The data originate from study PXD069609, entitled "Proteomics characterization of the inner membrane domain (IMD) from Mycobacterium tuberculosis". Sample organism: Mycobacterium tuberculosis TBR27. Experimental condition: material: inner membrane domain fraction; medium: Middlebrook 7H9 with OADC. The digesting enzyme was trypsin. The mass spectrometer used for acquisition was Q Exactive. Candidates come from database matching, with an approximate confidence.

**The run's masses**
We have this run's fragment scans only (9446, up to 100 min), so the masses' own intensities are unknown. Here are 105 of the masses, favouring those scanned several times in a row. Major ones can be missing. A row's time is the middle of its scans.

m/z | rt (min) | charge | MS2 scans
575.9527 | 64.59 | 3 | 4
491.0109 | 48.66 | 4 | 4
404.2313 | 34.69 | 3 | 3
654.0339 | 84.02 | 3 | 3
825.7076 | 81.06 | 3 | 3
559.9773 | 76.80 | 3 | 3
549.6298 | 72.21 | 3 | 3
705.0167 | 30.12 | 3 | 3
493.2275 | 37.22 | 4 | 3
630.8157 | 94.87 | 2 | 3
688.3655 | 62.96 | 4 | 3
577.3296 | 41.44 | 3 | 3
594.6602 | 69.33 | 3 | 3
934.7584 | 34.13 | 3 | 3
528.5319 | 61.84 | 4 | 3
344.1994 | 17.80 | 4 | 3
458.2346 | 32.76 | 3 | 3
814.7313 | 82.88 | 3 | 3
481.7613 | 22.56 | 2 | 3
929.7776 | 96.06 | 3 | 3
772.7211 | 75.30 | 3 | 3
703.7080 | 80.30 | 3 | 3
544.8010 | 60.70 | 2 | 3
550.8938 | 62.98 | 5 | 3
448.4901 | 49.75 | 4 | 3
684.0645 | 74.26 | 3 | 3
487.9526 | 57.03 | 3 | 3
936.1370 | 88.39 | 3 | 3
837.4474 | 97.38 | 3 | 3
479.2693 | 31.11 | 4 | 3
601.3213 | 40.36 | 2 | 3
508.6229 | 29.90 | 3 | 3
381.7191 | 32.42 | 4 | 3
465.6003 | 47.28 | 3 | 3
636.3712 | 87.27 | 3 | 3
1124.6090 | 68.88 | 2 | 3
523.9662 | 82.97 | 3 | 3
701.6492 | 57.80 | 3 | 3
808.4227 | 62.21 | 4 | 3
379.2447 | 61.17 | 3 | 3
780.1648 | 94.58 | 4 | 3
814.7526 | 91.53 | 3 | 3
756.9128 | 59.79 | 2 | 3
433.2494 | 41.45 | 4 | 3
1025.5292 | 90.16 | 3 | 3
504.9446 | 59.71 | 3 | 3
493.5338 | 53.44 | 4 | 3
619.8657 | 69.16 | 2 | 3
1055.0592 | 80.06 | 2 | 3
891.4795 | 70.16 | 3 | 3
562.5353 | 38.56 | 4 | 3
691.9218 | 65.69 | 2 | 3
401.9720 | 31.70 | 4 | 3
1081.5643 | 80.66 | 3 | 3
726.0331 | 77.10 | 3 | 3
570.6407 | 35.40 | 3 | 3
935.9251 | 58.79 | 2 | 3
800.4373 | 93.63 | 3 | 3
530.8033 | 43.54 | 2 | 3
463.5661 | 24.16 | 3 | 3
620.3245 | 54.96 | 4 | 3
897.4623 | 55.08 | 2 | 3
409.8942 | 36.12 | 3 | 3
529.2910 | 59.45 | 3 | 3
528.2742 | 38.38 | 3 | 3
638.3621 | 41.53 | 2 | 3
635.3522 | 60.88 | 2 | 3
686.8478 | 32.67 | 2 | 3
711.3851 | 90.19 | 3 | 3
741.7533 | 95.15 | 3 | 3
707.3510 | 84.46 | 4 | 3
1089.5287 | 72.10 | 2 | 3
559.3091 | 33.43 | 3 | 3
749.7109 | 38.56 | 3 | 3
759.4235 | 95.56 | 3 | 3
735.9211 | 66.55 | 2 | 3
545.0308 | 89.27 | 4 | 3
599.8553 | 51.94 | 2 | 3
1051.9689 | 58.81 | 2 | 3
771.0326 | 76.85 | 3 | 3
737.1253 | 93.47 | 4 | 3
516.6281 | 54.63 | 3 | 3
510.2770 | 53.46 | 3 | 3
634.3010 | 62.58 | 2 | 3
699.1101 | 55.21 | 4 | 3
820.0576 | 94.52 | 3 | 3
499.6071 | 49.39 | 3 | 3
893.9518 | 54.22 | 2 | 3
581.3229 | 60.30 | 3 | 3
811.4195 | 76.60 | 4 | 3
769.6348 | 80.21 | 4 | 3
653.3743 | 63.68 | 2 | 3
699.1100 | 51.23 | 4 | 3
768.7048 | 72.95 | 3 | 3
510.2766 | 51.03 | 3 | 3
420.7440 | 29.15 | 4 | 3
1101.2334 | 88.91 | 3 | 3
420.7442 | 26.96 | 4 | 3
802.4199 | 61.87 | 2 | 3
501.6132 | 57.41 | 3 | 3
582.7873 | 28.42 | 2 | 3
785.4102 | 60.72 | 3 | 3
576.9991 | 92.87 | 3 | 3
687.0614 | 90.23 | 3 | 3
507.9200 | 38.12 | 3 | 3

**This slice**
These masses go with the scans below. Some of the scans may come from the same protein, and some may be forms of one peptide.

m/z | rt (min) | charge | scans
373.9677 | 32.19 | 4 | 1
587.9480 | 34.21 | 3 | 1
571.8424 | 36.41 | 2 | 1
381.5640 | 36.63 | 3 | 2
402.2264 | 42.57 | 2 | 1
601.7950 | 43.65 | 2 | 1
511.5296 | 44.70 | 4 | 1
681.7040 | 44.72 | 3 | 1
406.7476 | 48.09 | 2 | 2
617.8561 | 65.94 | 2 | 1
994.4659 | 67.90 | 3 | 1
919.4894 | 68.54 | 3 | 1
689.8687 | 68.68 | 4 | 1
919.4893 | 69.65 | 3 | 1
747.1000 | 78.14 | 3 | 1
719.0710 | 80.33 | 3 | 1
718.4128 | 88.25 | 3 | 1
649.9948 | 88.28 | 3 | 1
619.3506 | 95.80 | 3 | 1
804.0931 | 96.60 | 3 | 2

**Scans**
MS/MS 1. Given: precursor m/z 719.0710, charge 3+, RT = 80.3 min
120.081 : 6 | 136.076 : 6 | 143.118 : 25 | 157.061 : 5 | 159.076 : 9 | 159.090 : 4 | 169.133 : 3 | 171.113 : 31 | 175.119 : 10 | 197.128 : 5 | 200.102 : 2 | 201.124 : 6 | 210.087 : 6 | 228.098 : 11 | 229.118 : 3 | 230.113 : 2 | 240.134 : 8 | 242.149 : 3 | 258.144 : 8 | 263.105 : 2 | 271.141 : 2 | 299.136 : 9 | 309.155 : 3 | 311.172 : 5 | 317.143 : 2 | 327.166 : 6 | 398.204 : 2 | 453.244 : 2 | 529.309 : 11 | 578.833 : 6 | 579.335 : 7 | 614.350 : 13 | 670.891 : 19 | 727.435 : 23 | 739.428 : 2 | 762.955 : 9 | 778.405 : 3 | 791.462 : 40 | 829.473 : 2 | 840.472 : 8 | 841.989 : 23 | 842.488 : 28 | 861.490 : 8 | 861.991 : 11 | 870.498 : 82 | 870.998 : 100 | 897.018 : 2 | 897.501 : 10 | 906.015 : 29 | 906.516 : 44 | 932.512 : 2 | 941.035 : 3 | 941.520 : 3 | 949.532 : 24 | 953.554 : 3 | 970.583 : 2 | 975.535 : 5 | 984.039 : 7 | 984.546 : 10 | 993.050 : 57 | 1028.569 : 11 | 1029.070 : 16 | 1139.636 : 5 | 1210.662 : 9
Candidates: {"VASSAGTGALLAWLTARPLGSR": "very high"}
Source protein: Probable glycerophosphodiester phosphodiesterase 2 (glpQ2, O07244)
Annotation: 143.118 = a2; 159.076 = int. AS; 159.090 = imm. W; 171.113 = b2; 175.119 = y1; 230.113 = int. AGT; 240.134 = b3-H2O; 242.149 = int. GAL; 258.144 = b3; 317.143 = int. ASSA; 327.166 = b4-H2O; 398.204 = b5-H2O; 529.309 = y5; 578.833 = y10++; 579.335 = y10++ 13C; 614.350 = y11++; 670.891 = y12++; 727.435 = y13++; 762.955 = y14++; 791.462 = y15++; 840.472 = y8-NH3; 841.989 = y16++; 842.488 = y16++ 13C; 861.490 = y17-H2O++; 861.991 = y17-NH3++; 870.498 = y17++; 870.998 = y17++ 13C; 897.018 = y18-H2O++; 897.501 = y18-NH3++; 906.015 = y18++; 906.516 = y18++ 13C; 949.532 = y19++; 953.554 = y9-NH3; 970.583 = y9; 984.039 = y20-H2O++; 984.546 = y20-H2O++ 13C; 993.050 = y20++; 1028.569 = y21++; 1029.070 = y21++ 13C; 1139.636 = y10-NH3; 1210.662 = y11-NH3

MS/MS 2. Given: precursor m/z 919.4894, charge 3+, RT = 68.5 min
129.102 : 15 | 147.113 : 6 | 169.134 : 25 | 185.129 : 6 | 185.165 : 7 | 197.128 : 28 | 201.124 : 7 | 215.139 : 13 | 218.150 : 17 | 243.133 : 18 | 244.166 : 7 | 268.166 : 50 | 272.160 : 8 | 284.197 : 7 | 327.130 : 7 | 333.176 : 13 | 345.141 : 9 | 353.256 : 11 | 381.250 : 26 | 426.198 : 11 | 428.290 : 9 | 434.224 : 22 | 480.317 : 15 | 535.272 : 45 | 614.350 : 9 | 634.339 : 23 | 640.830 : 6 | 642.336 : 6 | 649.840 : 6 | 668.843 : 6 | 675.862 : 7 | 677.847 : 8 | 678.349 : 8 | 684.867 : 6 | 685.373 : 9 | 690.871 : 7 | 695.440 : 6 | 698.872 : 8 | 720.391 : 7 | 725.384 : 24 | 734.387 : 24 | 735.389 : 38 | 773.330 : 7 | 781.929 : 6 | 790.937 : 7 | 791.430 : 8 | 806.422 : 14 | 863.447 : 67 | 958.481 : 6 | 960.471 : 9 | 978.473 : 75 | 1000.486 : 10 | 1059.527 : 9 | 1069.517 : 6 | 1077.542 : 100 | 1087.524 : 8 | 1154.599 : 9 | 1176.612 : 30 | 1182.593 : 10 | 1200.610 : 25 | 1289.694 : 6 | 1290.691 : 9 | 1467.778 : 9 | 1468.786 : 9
Candidates: {"LESEQGEKVSLPVALVVDGATVTTDAK": "very high"}
Source protein: Large ribosomal subunit protein bL21 (rplU, P9WHC3)
Annotation: 129.102 = y1-H2O; 147.113 = y1; 169.134 = int. PV-CO; 185.129 = int. AL; 197.128 = int. PV; 201.124 = y2-NH3; 215.139 = a2; 218.150 = y2; 243.133 = b2; 268.166 = int. PVA; 272.160 = int. ATV; 284.197 = int. VAL; 327.130 = int. SEQ-H2O; 333.176 = y3; 345.141 = int. SEQ; 381.250 = int. LPVA; 428.290 = int. KVSL; 434.224 = y4; 480.317 = int. PVALV; 535.272 = y5; 634.339 = y6; 698.872 = b13++; 725.384 = b14-H2O++; 734.387 = b14++; 735.389 = y7; 773.330 = b7; 781.929 = b15-H2O++; 790.937 = b15++; 791.430 = b15++ 13C; 806.422 = y8; 863.447 = y9; 960.471 = y10-H2O; 978.473 = y10; 1000.486 = b9; 1059.527 = y11-H2O; 1069.517 = b10-H2O; 1077.542 = y11; 1087.524 = b10; 1176.612 = y12; 1182.593 = b11-H2O; 1200.610 = b11; 1289.694 = y13; 1290.691 = y13 13C; 1467.778 = b14; 1468.786 = b14 13C

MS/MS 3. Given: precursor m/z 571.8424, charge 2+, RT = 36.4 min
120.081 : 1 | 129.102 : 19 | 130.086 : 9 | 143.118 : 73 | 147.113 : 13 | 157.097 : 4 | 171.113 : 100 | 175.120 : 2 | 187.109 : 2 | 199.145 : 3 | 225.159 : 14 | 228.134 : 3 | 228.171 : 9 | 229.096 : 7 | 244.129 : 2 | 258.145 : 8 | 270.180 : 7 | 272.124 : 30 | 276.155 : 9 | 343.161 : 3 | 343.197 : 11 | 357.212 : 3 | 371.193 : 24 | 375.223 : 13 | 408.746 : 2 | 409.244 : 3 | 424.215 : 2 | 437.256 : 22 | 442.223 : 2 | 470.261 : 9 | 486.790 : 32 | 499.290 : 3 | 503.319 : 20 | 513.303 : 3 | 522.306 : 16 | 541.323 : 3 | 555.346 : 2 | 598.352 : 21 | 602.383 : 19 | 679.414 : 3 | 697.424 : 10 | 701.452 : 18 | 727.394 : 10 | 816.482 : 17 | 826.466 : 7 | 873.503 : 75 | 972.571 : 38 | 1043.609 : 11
Candidates: {"VAVGDVVKVEK": "very high"}
Source protein: Large ribosomal subunit protein bL21 (rplU, P9WHC3)
Annotation: 129.102 = y1-H2O; 130.086 = y1-NH3; 143.118 = a2; 147.113 = y1; 157.097 = int. VG; 171.113 = b2; 199.145 = int. VV; 228.134 = int. AVG; 228.171 = int. VK; 258.145 = y2-H2O; 270.180 = b3; 272.124 = int. VGD; 276.155 = y2; 343.161 = int. AVGD; 357.212 = y3-H2O; 371.193 = int. VGDV; 375.223 = y3; 408.746 = y7++; 409.244 = y7++ 13C; 424.215 = b5-H2O; 437.256 = y8++; 486.790 = y9++; 503.319 = y4; 513.303 = y10-H2O++; 522.306 = y10++; 602.383 = y5; 701.452 = y6; 816.482 = y7; 873.503 = y8; 972.571 = y9; 1043.609 = y10

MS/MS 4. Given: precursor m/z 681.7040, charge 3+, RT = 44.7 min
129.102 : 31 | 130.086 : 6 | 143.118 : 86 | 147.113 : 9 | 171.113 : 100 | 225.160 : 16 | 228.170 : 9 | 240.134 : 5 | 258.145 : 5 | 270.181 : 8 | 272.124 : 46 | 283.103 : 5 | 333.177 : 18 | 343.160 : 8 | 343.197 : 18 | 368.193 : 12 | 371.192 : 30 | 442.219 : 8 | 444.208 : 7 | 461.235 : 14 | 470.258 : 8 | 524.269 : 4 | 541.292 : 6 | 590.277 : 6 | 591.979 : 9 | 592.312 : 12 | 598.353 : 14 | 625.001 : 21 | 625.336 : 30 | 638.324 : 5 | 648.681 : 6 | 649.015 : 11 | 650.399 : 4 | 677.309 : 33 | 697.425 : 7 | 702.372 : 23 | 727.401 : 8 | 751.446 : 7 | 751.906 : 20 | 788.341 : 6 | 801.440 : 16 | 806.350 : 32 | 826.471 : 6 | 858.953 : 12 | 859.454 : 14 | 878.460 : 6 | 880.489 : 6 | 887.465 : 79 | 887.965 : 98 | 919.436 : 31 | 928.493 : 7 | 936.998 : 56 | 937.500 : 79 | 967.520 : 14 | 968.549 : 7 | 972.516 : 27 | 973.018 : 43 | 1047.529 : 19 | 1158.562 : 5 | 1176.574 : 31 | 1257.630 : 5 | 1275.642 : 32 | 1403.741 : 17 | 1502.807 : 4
Compared with scan 3, the neutral mass is about 900.42 Da heavier. Shared peaks include that scan's b2, b3 and y1. Moved by the same mass, divided by the ion's charge: that scan's y2 to 1176.574 (y10 here), y3 to 1275.642 (y11 here), y4 to 1403.741 (y12 here), y5 to 1502.807 (y13 here), y7++ to 858.953 (y15++ here).
Candidates: {"VAVGDVVKVEKLESEQGEK": "very high"}
Source protein: Large ribosomal subunit protein bL21 (rplU, P9WHC3)
Annotation: 129.102 = y1-H2O; 130.086 = y1-NH3; 143.118 = a2; 147.113 = y1; 171.113 = b2; 228.170 = int. VK; 258.145 = y2-H2O; 270.181 = b3; 272.124 = int. VGD; 333.177 = y3; 343.160 = int. AVGD; 371.192 = int. VGDV; 444.208 = y4-NH3; 461.235 = y4; 524.269 = y9++; 541.292 = b6; 590.277 = y5; 591.979 = y16+++; 592.312 = y16+++ 13C; 625.001 = y17+++; 625.336 = y17+++ 13C; 638.324 = y11++; 648.681 = y18+++; 649.015 = y18+++ 13C; 677.309 = y6; 702.372 = y12++; 751.906 = y13++; 788.341 = y7-H2O; 801.440 = y14++; 806.350 = y7; 858.953 = y15++; 859.454 = y15++ 13C; 878.460 = y16-H2O++; 887.465 = y16++; 887.965 = y16++ 13C; 919.436 = y8; 928.493 = y17-NH3++; 936.998 = y17++; 937.500 = y17++ 13C; 972.516 = y18++; 973.018 = y18++ 13C; 1047.529 = y9; 1158.562 = y10-H2O; 1176.574 = y10; 1257.630 = y11-H2O; 1275.642 = y11; 1403.741 = y12; 1502.807 = y13

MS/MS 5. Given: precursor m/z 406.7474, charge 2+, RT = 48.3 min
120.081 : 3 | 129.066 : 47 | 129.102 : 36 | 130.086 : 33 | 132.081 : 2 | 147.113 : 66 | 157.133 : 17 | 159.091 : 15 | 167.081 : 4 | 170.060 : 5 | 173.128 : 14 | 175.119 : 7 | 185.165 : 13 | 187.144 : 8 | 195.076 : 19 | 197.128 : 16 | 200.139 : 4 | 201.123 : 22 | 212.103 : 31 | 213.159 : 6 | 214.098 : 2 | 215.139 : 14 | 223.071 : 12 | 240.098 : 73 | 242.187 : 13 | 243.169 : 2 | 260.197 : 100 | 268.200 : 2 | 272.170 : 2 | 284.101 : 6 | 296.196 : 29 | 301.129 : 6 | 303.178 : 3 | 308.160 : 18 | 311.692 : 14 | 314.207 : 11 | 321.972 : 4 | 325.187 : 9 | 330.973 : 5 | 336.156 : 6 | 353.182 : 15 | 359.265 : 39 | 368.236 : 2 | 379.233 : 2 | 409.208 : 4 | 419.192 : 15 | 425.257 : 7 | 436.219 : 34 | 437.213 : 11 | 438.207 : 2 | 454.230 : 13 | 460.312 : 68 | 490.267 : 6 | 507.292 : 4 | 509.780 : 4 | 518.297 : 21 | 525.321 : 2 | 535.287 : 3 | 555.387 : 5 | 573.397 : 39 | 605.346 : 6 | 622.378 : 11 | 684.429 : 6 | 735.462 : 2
Candidates: {"[-17.0265]-QQLTVLK": "very high"}
Source protein: Large ribosomal subunit protein bL21 (rplU, P9WHC3)
Annotation: 129.102 = y1-H2O; 130.086 = y1-NH3; 147.113 = y1; 173.128 = int. TV-CO; 185.165 = int. VL-CO; 187.144 = int. LT-CO; 197.128 = int. LT-H2O; 201.123 = int. TV; 212.103 = a2; 213.159 = int. VL; 215.139 = int. LT; 223.071 = b2-NH3; 240.098 = b2; 242.187 = y2-H2O; 243.169 = y2-NH3; 260.197 = y2; 296.196 = int. LTV-H2O; 314.207 = int. LTV; 325.187 = a3; 336.156 = b3-NH3; 353.182 = b3; 359.265 = y3; 436.219 = b4-H2O; 454.230 = b4; 460.312 = y4; 535.287 = b5-H2O; 555.387 = y5-H2O; 573.397 = y5; 684.429 = y6-NH3

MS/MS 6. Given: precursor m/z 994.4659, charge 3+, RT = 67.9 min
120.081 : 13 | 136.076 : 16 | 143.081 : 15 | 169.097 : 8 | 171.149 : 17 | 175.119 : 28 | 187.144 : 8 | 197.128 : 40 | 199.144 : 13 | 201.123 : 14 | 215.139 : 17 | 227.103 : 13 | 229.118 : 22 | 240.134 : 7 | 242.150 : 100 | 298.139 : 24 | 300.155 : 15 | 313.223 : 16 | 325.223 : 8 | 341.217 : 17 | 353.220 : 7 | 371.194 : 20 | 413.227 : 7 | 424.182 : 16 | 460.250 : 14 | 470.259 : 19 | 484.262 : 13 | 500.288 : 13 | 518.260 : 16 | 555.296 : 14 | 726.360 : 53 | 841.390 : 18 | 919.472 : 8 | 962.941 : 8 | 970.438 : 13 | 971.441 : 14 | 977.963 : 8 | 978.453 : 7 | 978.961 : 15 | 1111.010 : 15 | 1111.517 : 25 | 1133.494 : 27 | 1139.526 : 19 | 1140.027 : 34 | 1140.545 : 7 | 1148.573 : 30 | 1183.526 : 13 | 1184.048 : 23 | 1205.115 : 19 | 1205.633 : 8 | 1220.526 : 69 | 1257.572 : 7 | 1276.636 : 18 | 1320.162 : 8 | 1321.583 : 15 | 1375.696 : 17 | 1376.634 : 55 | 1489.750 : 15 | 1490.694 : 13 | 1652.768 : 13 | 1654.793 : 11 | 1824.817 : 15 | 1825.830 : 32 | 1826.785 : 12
Candidates: {"AAVVEFSGPEAVGDYLGVSYEDGNAATHR": "very high"}
Source protein: Uncharacterized protein Rv0877 (Rv0877, P9WKR3)
Annotation: 120.081 = imm. F; 136.076 = imm. Y; 143.081 = b2; 171.149 = int. VV-CO; 175.119 = y1; 199.144 = int. VV; 201.123 = int. VE-CO; 227.103 = int. PE; 229.118 = int. VE; 242.150 = b3; 298.139 = int. PEA; 300.155 = int. EAV; 313.223 = a4; 341.217 = b4; 413.227 = y3; 470.259 = b5; 484.262 = y4; 555.296 = y5; 726.360 = y7; 841.390 = y8; 970.438 = y9; 971.441 = y9 13C; 1111.010 = y21++; 1111.517 = y21++ 13C; 1133.494 = y10; 1139.526 = y22++; 1140.027 = y22++ 13C; 1140.545 = y22++ 13C2; 1220.526 = y11; 1376.634 = y13; 1652.768 = y15; 1824.817 = y17

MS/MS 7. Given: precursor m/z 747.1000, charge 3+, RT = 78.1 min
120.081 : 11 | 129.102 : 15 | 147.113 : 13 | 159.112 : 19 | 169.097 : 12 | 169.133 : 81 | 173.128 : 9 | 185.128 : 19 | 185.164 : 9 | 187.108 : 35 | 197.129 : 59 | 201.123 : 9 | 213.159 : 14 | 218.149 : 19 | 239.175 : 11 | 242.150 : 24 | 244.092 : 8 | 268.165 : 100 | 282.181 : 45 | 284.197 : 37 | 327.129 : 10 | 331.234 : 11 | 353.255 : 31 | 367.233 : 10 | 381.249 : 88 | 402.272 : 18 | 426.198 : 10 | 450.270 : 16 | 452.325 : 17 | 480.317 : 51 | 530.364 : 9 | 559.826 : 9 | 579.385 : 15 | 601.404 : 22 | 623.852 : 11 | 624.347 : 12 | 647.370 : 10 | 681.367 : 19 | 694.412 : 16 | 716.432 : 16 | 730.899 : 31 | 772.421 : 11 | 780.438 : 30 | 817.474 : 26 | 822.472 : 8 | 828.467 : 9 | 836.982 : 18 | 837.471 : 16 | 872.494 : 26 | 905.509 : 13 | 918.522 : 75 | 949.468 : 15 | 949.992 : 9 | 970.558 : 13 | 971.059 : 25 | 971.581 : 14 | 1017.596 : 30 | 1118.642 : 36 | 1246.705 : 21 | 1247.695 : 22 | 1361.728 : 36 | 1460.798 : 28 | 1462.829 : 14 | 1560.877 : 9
Candidates: {"VSLPVALVVDGATVTTDAKALAK": "very high"}
Source protein: Large ribosomal subunit protein bL21 (rplU, P9WHC3)
Annotation: 129.102 = y1-H2O; 147.113 = y1; 159.112 = a2; 169.097 = b2-H2O; 169.133 = int. PV-CO; 185.128 = int. AL; 185.164 = int. LV-CO; 187.108 = b2; 197.129 = int. PV; 201.123 = y2-NH3; 213.159 = int. LV; 218.149 = y2; 244.092 = int. DGA; 268.165 = int. PVA; 282.181 = b3-H2O; 284.197 = int. VAL; 331.234 = y3; 381.249 = int. LPVA; 402.272 = y4; 480.317 = int. PVALV; 530.364 = y5; 559.826 = y11++; 579.385 = int. PVALVV; 601.404 = y6; 623.852 = y13++; 624.347 = y13++ 13C; 647.370 = y20+++; 681.367 = y14++; 716.432 = y7; 730.899 = y15++; 780.438 = y16++; 817.474 = y8; 828.467 = y17-NH3++; 836.982 = y17++; 837.471 = y17++ 13C; 872.494 = y18++; 918.522 = y9; 970.558 = y20++; 971.059 = y20++ 13C; 1017.596 = y10; 1118.642 = y11; 1246.705 = y13; 1247.695 = y13 13C; 1361.728 = y14; 1460.798 = y15

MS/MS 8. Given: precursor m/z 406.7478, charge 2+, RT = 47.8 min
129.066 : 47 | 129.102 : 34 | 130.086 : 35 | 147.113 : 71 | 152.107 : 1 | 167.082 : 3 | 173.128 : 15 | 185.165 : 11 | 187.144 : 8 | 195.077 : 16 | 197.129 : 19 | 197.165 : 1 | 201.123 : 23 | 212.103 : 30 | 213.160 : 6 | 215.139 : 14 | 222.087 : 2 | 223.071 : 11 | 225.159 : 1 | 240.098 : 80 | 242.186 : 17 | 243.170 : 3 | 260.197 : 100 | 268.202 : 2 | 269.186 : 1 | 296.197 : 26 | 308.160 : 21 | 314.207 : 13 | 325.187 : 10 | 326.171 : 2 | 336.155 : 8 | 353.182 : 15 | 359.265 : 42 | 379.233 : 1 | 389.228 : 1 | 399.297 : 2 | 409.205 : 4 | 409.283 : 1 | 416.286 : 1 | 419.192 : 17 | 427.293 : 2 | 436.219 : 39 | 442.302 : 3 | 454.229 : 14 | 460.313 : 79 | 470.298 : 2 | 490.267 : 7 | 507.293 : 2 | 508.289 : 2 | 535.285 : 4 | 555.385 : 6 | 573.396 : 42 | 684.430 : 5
The same precursor as scan 5. Recurring here: scan 5's b2, b3, b4, y1, y2, y3, y4 and y5.
Candidates: {"[-17.0265]-QQLTVLK": "very high"}
Source protein: Large ribosomal subunit protein bL21 (rplU, P9WHC3)
Annotation: 129.102 = y1-H2O; 130.086 = y1-NH3; 147.113 = y1; 173.128 = int. TV-CO; 185.165 = int. VL-CO; 187.144 = int. LT-CO; 197.129 = int. LT-H2O; 201.123 = int. TV; 212.103 = a2; 213.160 = int. VL; 215.139 = int. LT; 222.087 = b2-H2O; 223.071 = b2-NH3; 240.098 = b2; 242.186 = y2-H2O; 243.170 = y2-NH3; 260.197 = y2; 296.197 = int. LTV-H2O; 314.207 = int. LTV; 325.187 = a3; 336.155 = b3-NH3; 353.182 = b3; 359.265 = y3; 427.293 = int. LTVL; 436.219 = b4-H2O; 442.302 = y4-H2O; 454.229 = b4; 460.313 = y4; 535.285 = b5-H2O; 555.385 = y5-H2O; 573.396 = y5; 684.430 = y6-NH3

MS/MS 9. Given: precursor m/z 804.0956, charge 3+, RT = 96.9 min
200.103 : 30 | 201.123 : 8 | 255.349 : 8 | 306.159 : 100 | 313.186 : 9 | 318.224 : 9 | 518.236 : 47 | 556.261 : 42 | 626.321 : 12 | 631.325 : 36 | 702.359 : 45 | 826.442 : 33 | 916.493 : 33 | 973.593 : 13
Candidates: {"AQLGAGQSIPTLEDLLTALPDMR": "high"}
Source protein: Probable glycerophosphodiester phosphodiesterase 2 (glpQ2, O07244)
Annotation: 200.103 = b2; 201.123 = int. SI; 306.159 = y2; 313.186 = b3; 518.236 = y4; 556.261 = int. PTLED; 626.321 = b7; 631.325 = y5; 702.359 = y6; 826.442 = b9; 916.493 = y8

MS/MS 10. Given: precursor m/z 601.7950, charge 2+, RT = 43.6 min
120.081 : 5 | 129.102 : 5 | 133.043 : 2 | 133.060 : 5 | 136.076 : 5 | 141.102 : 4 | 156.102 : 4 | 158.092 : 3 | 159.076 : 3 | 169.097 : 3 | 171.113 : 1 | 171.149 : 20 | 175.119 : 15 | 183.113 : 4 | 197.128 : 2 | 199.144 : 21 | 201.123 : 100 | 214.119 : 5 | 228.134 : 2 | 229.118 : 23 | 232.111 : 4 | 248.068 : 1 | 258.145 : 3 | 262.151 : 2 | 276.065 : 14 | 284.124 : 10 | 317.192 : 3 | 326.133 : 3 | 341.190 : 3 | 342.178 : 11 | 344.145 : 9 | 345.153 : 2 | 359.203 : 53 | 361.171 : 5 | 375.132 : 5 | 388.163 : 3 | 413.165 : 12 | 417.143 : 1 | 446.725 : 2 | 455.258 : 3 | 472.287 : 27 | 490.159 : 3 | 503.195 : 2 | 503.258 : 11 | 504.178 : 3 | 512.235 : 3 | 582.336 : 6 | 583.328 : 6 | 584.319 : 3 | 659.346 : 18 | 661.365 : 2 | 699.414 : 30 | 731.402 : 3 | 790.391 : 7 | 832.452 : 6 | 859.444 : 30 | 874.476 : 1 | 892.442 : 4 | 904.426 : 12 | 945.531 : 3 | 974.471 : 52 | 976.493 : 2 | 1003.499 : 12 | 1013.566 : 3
Candidates: {"DIDC[+57.0215]VQLPSR": "very high"}
Source protein: Probable glycerophosphodiester phosphodiesterase 2 (glpQ2, O07244)
Annotation: 133.043 = imm. C(cam); 158.092 = y1-NH3; 175.119 = y1; 201.123 = a2; 228.134 = int. VQ; 229.118 = b2; 248.068 = int. DC[+57.0215]-CO; 262.151 = y2; 276.065 = int. DC[+57.0215]; 326.133 = b3-H2O; 341.190 = y3-H2O; 342.178 = y3-NH3; 344.145 = b3; 345.153 = b3 13C; 359.203 = y3; 375.132 = int. DC[+57.0215]V; 388.163 = int. C[+57.0215]VQ; 455.258 = y4-NH3; 472.287 = y4; 503.195 = int. DC[+57.0215]VQ; 504.178 = b4; 582.336 = y5-H2O; 699.414 = y6; 859.444 = y7; 974.471 = y8

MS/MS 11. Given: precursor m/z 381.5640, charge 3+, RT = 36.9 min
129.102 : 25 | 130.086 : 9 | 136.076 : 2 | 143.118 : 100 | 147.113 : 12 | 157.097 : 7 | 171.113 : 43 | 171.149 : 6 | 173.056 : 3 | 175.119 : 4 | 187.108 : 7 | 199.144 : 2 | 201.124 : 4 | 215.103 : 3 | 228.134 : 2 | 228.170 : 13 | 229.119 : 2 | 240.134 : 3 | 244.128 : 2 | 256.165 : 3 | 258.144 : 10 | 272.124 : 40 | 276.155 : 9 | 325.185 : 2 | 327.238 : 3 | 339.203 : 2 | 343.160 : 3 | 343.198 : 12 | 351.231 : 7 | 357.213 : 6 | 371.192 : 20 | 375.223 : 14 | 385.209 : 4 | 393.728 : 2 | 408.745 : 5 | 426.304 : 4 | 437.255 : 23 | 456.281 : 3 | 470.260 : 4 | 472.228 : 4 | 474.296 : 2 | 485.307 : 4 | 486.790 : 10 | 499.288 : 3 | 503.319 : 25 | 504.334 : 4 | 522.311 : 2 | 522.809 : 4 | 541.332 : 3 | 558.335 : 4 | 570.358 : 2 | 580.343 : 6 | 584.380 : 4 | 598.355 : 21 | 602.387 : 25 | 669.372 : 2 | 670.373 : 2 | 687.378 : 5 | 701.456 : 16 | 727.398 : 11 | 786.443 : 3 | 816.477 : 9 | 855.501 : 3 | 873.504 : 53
The same neutral mass as scan 3, at another charge and at about the same time. Shared peaks include scan 3's y5, y6, y7, y7++, y8, y8++, y9++ and y10++.
Candidates: {"VAVGDVVKVEK": "very high"}
Source protein: Large ribosomal subunit protein bL21 (rplU, P9WHC3)
Annotation: 129.102 = y1-H2O; 130.086 = y1-NH3; 143.118 = a2; 147.113 = y1; 157.097 = int. VG; 171.113 = b2; 171.149 = int. VV-CO; 173.056 = int. GD; 187.108 = int. DV-CO; 199.144 = int. VV; 201.124 = int. VE-CO; 215.103 = int. DV; 228.134 = int. AVG; 228.170 = int. VK; 229.119 = int. VE; 258.144 = y2-H2O; 272.124 = int. VGD; 276.155 = y2; 327.238 = int. VVK; 343.160 = int. AVGD; 351.231 = y6++; 357.213 = y3-H2O; 371.192 = int. VGDV; 375.223 = y3; 408.745 = y7++; 426.304 = int. VVKV; 437.255 = y8++; 456.281 = int. VKVE; 485.307 = y4-H2O; 486.790 = y9++; 503.319 = y4; 522.311 = y10++; 584.380 = y5-H2O; 602.387 = y5; 701.456 = y6; 816.477 = y7; 855.501 = y8-H2O; 873.504 = y8

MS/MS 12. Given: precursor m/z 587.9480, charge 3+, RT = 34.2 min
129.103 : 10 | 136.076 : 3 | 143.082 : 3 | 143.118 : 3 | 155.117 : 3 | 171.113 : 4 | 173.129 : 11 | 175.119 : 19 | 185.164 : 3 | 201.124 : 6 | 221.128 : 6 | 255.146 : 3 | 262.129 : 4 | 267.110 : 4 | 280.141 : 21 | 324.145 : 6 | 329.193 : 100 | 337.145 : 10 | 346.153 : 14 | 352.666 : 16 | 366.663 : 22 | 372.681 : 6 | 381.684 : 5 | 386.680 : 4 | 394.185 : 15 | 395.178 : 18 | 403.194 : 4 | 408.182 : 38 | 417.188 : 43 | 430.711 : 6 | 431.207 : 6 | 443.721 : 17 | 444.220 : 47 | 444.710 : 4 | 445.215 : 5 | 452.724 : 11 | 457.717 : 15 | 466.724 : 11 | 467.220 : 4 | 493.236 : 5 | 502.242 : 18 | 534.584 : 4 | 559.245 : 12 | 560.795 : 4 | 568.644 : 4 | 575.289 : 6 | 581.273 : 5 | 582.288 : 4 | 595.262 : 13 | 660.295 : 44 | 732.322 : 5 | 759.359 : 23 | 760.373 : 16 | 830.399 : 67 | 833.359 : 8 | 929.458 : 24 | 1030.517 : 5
Candidates: {"AAHWEHTVAVTDDGPR": "very high"}
Source protein: Methionine aminopeptidase 1 (map-1, P9WK21)
Annotation: 143.082 = b2; 143.118 = int. VA-CO; 171.113 = int. VA; 173.129 = int. TV-CO; 175.119 = y1; 201.124 = int. TV; 255.146 = y2-NH3; 262.129 = b3-H2O; 267.110 = int. EH; 280.141 = b3; 324.145 = int. HW; 329.193 = y3; 366.663 = b6++; 395.178 = int. AHW; 408.182 = b7-H2O++; 417.188 = b7++; 444.220 = y4; 457.717 = b8-H2O++; 466.724 = b8++; 467.220 = int. EHTV; 493.236 = b9-H2O++; 502.242 = b9++; 559.245 = y5; 575.289 = y11-H2O++; 595.262 = b5; 660.295 = y6; 732.322 = b6; 759.359 = y7; 760.373 = y7 13C; 830.399 = y8; 833.359 = b7; 929.458 = y9; 1030.517 = y10

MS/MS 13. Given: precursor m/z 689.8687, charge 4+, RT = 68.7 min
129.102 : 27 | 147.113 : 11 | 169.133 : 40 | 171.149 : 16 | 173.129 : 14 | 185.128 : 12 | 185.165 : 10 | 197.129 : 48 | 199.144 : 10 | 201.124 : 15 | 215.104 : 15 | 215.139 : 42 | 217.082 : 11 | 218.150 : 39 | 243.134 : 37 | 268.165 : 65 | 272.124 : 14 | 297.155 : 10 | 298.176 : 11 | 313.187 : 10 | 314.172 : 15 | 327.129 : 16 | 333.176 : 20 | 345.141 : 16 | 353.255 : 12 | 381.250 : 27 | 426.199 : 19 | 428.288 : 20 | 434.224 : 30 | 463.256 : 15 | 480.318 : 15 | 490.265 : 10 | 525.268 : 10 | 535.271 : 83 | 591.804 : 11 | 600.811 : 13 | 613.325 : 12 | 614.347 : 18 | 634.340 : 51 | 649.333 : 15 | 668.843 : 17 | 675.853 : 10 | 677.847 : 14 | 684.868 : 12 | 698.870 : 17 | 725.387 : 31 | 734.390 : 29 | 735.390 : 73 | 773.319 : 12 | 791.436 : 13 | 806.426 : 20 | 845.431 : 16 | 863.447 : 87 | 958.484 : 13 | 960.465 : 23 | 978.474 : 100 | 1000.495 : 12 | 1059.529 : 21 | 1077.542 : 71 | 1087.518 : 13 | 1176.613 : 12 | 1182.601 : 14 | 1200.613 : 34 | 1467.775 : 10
Same neutral mass as scan 2, at another charge and at about the same time. Recurring here: that scan's y5, y6, y7, y8, y9, y10, y11 and y12.
Candidates: {"LESEQGEKVSLPVALVVDGATVTTDAK": "very high"}
Source protein: Large ribosomal subunit protein bL21 (rplU, P9WHC3)
Annotation: 129.102 = y1-H2O; 147.113 = y1; 169.133 = int. PV-CO; 171.149 = int. VV-CO; 185.128 = int. AL; 197.129 = int. PV; 199.144 = int. VV; 201.124 = y2-NH3; 215.104 = int. VD; 215.139 = a2; 217.082 = int. ES; 218.150 = y2; 243.134 = b2; 268.165 = int. PVA; 272.124 = int. VDG; 298.176 = int. SLP; 314.172 = int. VVD; 327.129 = int. SEQ-H2O; 333.176 = y3; 345.141 = int. SEQ; 381.250 = int. LPVA; 428.288 = int. KVSL; 434.224 = y4; 480.318 = int. PVALV; 535.271 = y5; 591.804 = b11-H2O++; 600.811 = b11++; 634.340 = y6; 649.333 = b12++; 698.870 = b13++; 725.387 = b14-H2O++; 734.390 = b14++; 735.390 = y7; 806.426 = y8; 845.431 = y9-H2O; 863.447 = y9; 960.465 = y10-H2O; 978.474 = y10; 1000.495 = b9; 1059.529 = y11-H2O; 1077.542 = y11; 1087.518 = b10; 1176.613 = y12; 1182.601 = b11-H2O; 1200.613 = b11; 1467.775 = b14

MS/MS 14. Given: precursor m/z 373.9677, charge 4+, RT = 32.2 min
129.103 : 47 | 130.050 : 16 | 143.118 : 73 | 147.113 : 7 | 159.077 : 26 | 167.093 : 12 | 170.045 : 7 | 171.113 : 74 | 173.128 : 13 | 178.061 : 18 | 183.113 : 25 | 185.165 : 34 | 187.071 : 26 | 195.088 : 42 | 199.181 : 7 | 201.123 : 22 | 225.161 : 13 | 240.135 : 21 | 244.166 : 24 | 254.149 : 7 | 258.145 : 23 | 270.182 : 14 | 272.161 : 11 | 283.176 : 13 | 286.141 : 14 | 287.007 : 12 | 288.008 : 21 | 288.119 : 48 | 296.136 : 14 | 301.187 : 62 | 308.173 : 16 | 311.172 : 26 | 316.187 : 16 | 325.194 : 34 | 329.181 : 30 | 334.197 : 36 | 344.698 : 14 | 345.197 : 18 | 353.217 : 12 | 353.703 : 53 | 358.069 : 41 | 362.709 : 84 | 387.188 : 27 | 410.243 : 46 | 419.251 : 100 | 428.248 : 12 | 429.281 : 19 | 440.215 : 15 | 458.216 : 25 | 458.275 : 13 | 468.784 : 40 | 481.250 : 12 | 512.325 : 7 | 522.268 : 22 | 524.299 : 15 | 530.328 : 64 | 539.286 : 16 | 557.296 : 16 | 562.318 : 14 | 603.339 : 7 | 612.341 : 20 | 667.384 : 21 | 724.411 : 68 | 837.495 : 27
Candidates: {"VAVTGEVLGHTKGPK": "very high"}
Source protein: Large ribosomal subunit protein bL21 (rplU, P9WHC3)
Annotation: 129.103 = y1-H2O; 143.118 = a2; 147.113 = y1; 159.077 = int. TG; 167.093 = int. GH-CO; 171.113 = b2; 173.128 = int. VT-CO; 183.113 = int. VT-H2O; 187.071 = int. GE; 195.088 = int. GH; 201.123 = int. VT; 240.135 = int. VTG-H2O; 244.166 = y2; 254.149 = int. AVT-H2O; 258.145 = int. VTG; 270.182 = b3; 272.161 = int. AVT; 283.176 = y3-H2O; 286.141 = int. GEV; 288.119 = int. TGE; 296.136 = int. GHT; 301.187 = y3; 308.173 = int. LGH; 325.194 = y6-H2O++; 329.181 = int. AVTG; 334.197 = y6++; 353.217 = b4-H2O; 353.703 = y7-H2O++; 362.709 = y7++; 387.188 = int. VTGE; 410.243 = b5-H2O; 419.251 = y8++; 428.248 = b5; 429.281 = y4; 468.784 = y9++; 524.299 = y10-H2O++; 530.328 = y5; 539.286 = b6-H2O; 557.296 = b6; 603.339 = y12-H2O++; 612.341 = y12++; 667.384 = y6; 724.411 = y7; 837.495 = y8

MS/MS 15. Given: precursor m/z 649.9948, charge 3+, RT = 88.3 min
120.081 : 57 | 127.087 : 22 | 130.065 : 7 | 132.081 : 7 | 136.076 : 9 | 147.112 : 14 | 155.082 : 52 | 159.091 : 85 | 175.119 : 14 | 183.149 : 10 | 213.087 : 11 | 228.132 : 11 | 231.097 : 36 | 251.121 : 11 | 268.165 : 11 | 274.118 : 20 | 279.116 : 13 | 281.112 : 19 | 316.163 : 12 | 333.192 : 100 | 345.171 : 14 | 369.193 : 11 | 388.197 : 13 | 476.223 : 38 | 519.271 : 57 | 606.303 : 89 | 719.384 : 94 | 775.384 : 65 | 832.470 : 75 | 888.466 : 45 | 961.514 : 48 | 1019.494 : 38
Candidates: {"GPLSTEEATTELLSWWK": "very high"}
Source protein: CCA-adding enzyme (cca, A0AA44LS22)
Annotation: 127.087 = a2; 147.112 = y1; 155.082 = b2; 159.091 = imm. W; 213.087 = int. TE-H2O; 231.097 = int. TE; 268.165 = b3; 274.118 = int. SW; 316.163 = y2-NH3; 333.192 = y2; 519.271 = y3; 606.303 = y4; 719.384 = y5; 832.470 = y6; 961.514 = y7

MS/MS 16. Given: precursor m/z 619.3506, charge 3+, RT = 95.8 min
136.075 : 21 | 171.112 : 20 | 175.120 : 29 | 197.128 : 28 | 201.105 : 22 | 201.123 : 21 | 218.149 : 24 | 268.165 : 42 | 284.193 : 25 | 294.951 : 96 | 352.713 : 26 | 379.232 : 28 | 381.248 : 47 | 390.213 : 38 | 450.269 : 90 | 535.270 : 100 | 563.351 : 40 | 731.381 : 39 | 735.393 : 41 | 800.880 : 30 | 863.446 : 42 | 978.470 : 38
Relative to scan 7, this peptide measures about 383.25 Da lighter. The peaks in common include scan 7's y2. Shifted by that mass: scan 7's y9 to 535.270 (y5 here), y13 to 863.446 (y9 here), y14 to 978.470 (y10 here).
Candidates: {"VSLPVALVVDGATVTTDAK": "high"}
Source protein: Large ribosomal subunit protein bL21 (rplU, P9WHC3)
Annotation: 201.123 = y2-NH3; 218.149 = y2; 268.165 = int. PVA; 284.193 = int. VAL; 379.232 = b4-H2O; 381.248 = int. LPVA; 535.270 = y5; 863.446 = y9; 978.470 = y10

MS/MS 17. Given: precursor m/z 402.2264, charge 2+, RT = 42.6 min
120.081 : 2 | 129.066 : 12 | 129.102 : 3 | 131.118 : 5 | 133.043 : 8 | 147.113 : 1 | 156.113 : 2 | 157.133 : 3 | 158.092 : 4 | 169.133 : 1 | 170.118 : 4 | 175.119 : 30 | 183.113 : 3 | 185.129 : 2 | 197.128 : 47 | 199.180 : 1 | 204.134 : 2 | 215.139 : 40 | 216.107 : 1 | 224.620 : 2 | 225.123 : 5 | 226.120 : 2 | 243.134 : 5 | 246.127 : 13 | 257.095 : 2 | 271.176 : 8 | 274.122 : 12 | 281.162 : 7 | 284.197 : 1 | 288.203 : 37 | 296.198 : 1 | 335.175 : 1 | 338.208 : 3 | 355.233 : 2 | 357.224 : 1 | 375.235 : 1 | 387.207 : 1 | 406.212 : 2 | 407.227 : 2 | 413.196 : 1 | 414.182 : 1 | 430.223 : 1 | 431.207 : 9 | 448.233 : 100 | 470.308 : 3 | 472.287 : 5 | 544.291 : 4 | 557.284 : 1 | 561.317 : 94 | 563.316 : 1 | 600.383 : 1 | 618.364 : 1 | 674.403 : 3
Candidates: {"QIIDTGR via the M+1 peak": "moderate"}
Annotation: 158.092 = y1-NH3; 175.119 = y1; 216.107 = y4-NH3++; 224.620 = y4++; 225.123 = b2-NH3; 281.162 = y5++; 338.208 = b3-NH3; 355.233 = b3; 430.223 = y4-H2O; 431.207 = y4-NH3; 448.233 = y4; 544.291 = y5-NH3; 561.317 = y5; 674.403 = y6

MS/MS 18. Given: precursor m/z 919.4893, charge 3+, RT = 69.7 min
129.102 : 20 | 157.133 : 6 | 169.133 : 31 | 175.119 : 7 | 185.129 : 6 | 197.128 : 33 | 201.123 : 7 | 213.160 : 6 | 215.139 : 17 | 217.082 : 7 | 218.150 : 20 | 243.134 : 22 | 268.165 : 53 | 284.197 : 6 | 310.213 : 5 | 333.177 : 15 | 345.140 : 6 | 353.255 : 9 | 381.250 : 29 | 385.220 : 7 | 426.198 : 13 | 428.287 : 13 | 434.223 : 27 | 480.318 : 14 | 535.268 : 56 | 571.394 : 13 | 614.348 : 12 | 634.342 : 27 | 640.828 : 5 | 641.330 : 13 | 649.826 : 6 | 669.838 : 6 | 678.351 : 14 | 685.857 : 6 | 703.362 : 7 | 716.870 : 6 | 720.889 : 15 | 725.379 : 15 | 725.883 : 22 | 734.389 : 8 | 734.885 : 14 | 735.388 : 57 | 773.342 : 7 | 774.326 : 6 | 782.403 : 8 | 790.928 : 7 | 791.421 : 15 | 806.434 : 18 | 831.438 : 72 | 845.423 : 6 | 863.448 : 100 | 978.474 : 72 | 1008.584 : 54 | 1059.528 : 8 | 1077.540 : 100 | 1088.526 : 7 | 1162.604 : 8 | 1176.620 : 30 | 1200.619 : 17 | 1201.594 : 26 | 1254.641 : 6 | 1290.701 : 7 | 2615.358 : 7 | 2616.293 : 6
Same precursor as scan 2. Shared peaks include that scan's y5, y6, y7, y8, y9, y10, y11 and y12.
Candidates: {"LESEQGEKVSLPVALVVDGATVTTDAK": "very high"}
Source protein: Large ribosomal subunit protein bL21 (rplU, P9WHC3)
Annotation: 129.102 = y1-H2O; 157.133 = int. AL-CO; 169.133 = int. PV-CO; 185.129 = int. AL; 197.128 = int. PV; 201.123 = y2-NH3; 213.160 = int. LV; 215.139 = a2; 217.082 = int. ES; 218.150 = y2; 243.134 = b2; 268.165 = int. PVA; 284.197 = int. VAL; 310.213 = int. LPV; 333.177 = y3; 345.140 = int. SEQ; 381.250 = int. LPVA; 428.287 = int. KVSL; 434.223 = y4; 480.318 = int. PVALV; 535.268 = y5; 634.342 = y6; 640.828 = b12-NH3++; 725.379 = b14-H2O++; 725.883 = b14-NH3++; 734.389 = b14++; 734.885 = b14++ 13C; 735.388 = y7; 773.342 = b7; 790.928 = b15++; 806.434 = y8; 863.448 = y9; 978.474 = y10; 1059.528 = y11-H2O; 1077.540 = y11; 1176.620 = y12; 1200.619 = b11

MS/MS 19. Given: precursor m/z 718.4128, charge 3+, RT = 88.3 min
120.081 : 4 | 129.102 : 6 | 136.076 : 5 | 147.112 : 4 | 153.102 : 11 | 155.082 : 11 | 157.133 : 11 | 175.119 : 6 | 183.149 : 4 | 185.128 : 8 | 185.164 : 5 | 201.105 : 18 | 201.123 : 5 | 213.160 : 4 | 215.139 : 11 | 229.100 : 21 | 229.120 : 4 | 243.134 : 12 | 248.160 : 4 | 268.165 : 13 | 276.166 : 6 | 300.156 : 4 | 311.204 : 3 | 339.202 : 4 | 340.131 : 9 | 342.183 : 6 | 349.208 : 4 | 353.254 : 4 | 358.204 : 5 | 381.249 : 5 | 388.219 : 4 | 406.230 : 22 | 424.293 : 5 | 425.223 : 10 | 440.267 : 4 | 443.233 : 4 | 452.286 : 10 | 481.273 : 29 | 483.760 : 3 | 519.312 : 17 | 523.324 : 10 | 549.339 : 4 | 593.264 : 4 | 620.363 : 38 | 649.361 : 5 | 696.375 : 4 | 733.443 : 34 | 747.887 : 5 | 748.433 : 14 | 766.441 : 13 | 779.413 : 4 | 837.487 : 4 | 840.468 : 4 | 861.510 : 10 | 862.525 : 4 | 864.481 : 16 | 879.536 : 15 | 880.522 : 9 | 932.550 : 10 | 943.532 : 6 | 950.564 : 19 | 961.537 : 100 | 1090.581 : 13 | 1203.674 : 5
Candidates: {"GPLLAAGSVLAIEPMLTLGTTK": "very high"}
Source protein: Methionine aminopeptidase 1 (map-1, P9WK21)
Annotation: 129.102 = y1-H2O; 147.112 = y1; 155.082 = b2; 157.133 = int. LA-CO; 185.128 = int. LA; 185.164 = int. VL-CO; 201.105 = int. PM-CO; 213.160 = int. VL; 215.139 = int. LT; 229.100 = int. PM; 243.134 = int. IE; 248.160 = y2; 268.165 = b3; 342.183 = int. PML; 349.208 = y3; 353.254 = a4; 381.249 = b4; 388.219 = y4-H2O; 406.230 = y4; 424.293 = a5; 443.233 = int. PMLT; 452.286 = b5; 481.273 = y9++; 519.312 = y5; 523.324 = b6; 620.363 = y6; 649.361 = b8-H2O; 733.443 = y7; 748.433 = b9-H2O; 766.441 = b9; 861.510 = b10-H2O; 862.525 = b10-H2O 13C; 864.481 = y8; 879.536 = b10; 932.550 = b11-H2O; 943.532 = y19++; 950.564 = b11; 961.537 = y9; 1090.581 = y10; 1203.674 = y11

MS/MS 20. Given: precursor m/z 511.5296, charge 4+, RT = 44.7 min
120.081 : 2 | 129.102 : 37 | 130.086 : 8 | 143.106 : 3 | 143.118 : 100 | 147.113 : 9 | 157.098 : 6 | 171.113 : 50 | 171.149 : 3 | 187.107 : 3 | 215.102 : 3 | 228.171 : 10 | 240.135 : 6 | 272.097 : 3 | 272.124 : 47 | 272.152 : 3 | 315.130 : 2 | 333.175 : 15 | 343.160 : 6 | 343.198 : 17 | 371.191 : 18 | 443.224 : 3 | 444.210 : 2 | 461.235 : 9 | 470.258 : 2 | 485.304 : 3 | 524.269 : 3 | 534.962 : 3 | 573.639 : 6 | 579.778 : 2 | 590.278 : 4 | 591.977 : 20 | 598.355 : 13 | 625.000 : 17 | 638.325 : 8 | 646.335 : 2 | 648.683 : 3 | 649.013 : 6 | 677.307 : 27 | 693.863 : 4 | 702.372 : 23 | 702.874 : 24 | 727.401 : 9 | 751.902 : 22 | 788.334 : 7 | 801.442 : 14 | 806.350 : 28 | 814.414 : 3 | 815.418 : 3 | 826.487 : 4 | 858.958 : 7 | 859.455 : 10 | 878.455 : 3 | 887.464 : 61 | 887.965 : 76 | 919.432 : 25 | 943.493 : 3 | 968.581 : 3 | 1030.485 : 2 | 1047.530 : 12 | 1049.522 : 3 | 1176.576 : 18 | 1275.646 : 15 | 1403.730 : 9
The same neutral mass as scan 4, at another charge and at about the same time. The peaks in common include that scan's y12++, y13++, y14++, y15++, y16++, y16+++, y17+++ and y18+++.
Candidates: {"VAVGDVVKVEKLESEQGEK": "very high"}
Source protein: Large ribosomal subunit protein bL21 (rplU, P9WHC3)
Annotation: 129.102 = y1-H2O; 130.086 = y1-NH3; 143.118 = a2; 147.113 = y1; 157.098 = int. VG; 171.113 = b2; 187.107 = int. DV-CO; 215.102 = int. DV; 228.171 = int. VK; 272.124 = int. VGD; 315.130 = int. EQG; 333.175 = y3; 343.160 = int. AVGD; 371.191 = int. VGDV; 443.224 = y4-H2O; 444.210 = y4-NH3; 461.235 = y4; 485.304 = int. KVEK; 524.269 = y9++; 579.778 = y10-H2O++; 590.278 = y5; 591.977 = y16+++; 625.000 = y17+++; 638.325 = y11++; 648.683 = y18+++; 649.013 = y18+++ 13C; 677.307 = y6; 693.863 = y12-NH3++; 702.372 = y12++; 702.874 = y12++ 13C; 751.902 = y13++; 788.334 = y7-H2O; 801.442 = y14++; 806.350 = y7; 858.958 = y15++; 859.455 = y15++ 13C; 878.455 = y16-H2O++; 887.464 = y16++; 887.965 = y16++ 13C; 919.432 = y8; 1047.530 = y9; 1176.576 = y10; 1275.646 = y11; 1403.730 = y12

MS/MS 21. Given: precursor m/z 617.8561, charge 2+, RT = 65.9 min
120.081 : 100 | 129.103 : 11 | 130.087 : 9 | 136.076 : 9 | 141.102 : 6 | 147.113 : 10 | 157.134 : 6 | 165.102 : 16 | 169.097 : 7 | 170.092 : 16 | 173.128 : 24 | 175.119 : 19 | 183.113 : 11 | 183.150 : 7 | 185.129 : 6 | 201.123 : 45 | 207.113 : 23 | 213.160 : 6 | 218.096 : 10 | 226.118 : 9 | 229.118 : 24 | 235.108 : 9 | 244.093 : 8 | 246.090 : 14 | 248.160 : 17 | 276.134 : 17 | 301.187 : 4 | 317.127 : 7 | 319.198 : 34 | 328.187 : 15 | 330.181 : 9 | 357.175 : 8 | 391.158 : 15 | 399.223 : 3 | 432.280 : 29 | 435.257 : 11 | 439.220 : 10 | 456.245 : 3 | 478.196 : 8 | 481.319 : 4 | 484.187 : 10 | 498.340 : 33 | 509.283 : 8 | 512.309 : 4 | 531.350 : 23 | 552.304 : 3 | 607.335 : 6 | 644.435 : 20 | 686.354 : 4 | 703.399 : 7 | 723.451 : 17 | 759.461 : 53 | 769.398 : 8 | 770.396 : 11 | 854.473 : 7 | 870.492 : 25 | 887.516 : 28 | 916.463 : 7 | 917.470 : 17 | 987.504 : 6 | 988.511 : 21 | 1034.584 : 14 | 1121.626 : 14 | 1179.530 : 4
Candidates: {"LSFQDIVIATK": "very high"}
Source protein: Uncharacterised methyltransferase Rv1498c (Rv1498c, P9WLW9) (or a close relative)
Annotation: 120.081 = imm. F; 129.103 = y1-H2O; 130.087 = y1-NH3; 147.113 = y1; 157.134 = int. IA-CO; 173.128 = a2; 183.113 = b2-H2O; 185.129 = int. IA; 201.123 = b2; 207.113 = int. SF-CO; 213.160 = int. IV; 229.118 = int. DI; 235.108 = int. SF; 244.093 = int. QD; 248.160 = y2; 276.134 = int. FQ; 301.187 = y3-H2O; 319.198 = y3; 328.187 = int. DIV; 330.181 = b3-H2O; 357.175 = int. QDI; 391.158 = int. FQD; 432.280 = y4; 435.257 = y8-H2O++; 456.245 = int. QDIV; 478.196 = int. SFQD; 509.283 = y9-NH3++; 531.350 = y5; 552.304 = y10-H2O++; 644.435 = y6; 686.354 = b6-H2O; 759.461 = y7; 870.492 = y8-NH3; 887.516 = y8; 1034.584 = y9; 1121.626 = y10

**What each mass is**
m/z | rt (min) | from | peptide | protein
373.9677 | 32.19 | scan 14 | VAVTGEVLGHTKGPK | rplU
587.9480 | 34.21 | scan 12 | AAHWEHTVAVTDDGPR | map-1
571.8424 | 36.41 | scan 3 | VAVGDVVKVEK | rplU
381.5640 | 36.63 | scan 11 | VAVGDVVKVEK | rplU
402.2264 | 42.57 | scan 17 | QIIDTGR via the M+1 peak (uncertain) | -
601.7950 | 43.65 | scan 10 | DIDC[+57.0215]VQLPSR | glpQ2
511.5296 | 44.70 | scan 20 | VAVGDVVKVEKLESEQGEK | rplU
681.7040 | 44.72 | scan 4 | VAVGDVVKVEKLESEQGEK | rplU
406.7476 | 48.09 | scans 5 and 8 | [-17.0265]-QQLTVLK | rplU
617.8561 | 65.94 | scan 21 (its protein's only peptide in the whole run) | LSFQDIVIATK | Rv1498c (or a close relative) (rests on one peptide)
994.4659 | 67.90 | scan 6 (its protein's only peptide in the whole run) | AAVVEFSGPEAVGDYLGVSYEDGNAATHR | Rv0877 (rests on one peptide)
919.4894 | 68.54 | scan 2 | LESEQGEKVSLPVALVVDGATVTTDAK | rplU
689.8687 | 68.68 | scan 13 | LESEQGEKVSLPVALVVDGATVTTDAK | rplU
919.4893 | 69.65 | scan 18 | LESEQGEKVSLPVALVVDGATVTTDAK | rplU
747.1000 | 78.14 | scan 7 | VSLPVALVVDGATVTTDAKALAK | rplU
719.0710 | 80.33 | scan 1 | VASSAGTGALLAWLTARPLGSR | glpQ2
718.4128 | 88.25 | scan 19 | GPLLAAGSVLAIEPMLTLGTTK | map-1
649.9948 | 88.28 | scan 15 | GPLSTEEATTELLSWWK | cca
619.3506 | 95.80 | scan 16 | VSLPVALVVDGATVTTDAK | rplU
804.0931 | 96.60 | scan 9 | AQLGAGQSIPTLEDLLTALPDMR | glpQ2

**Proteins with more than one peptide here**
- Scans 1, 9 and 10: 3 peptides of Probable glycerophosphodiester phosphodiesterase 2 (glpQ2, O07244). These scans cover residues 90-112, 160-181 and 190-199 of its 264 residues.
- Scans 2, 3, 4, 5, 7, 8, 11, 13, 14, 16, 18 and 20: 7 peptides of Large ribosomal subunit protein bL21 (rplU, P9WHC3). These scans cover residues 16-72 and 92-98 of its 103 residues.
- Scans 12 and 19: 2 peptides of Methionine aminopeptidase 1 (map-1, P9WK21). These scans cover residues 207-228 and 246-261 of its 266 residues.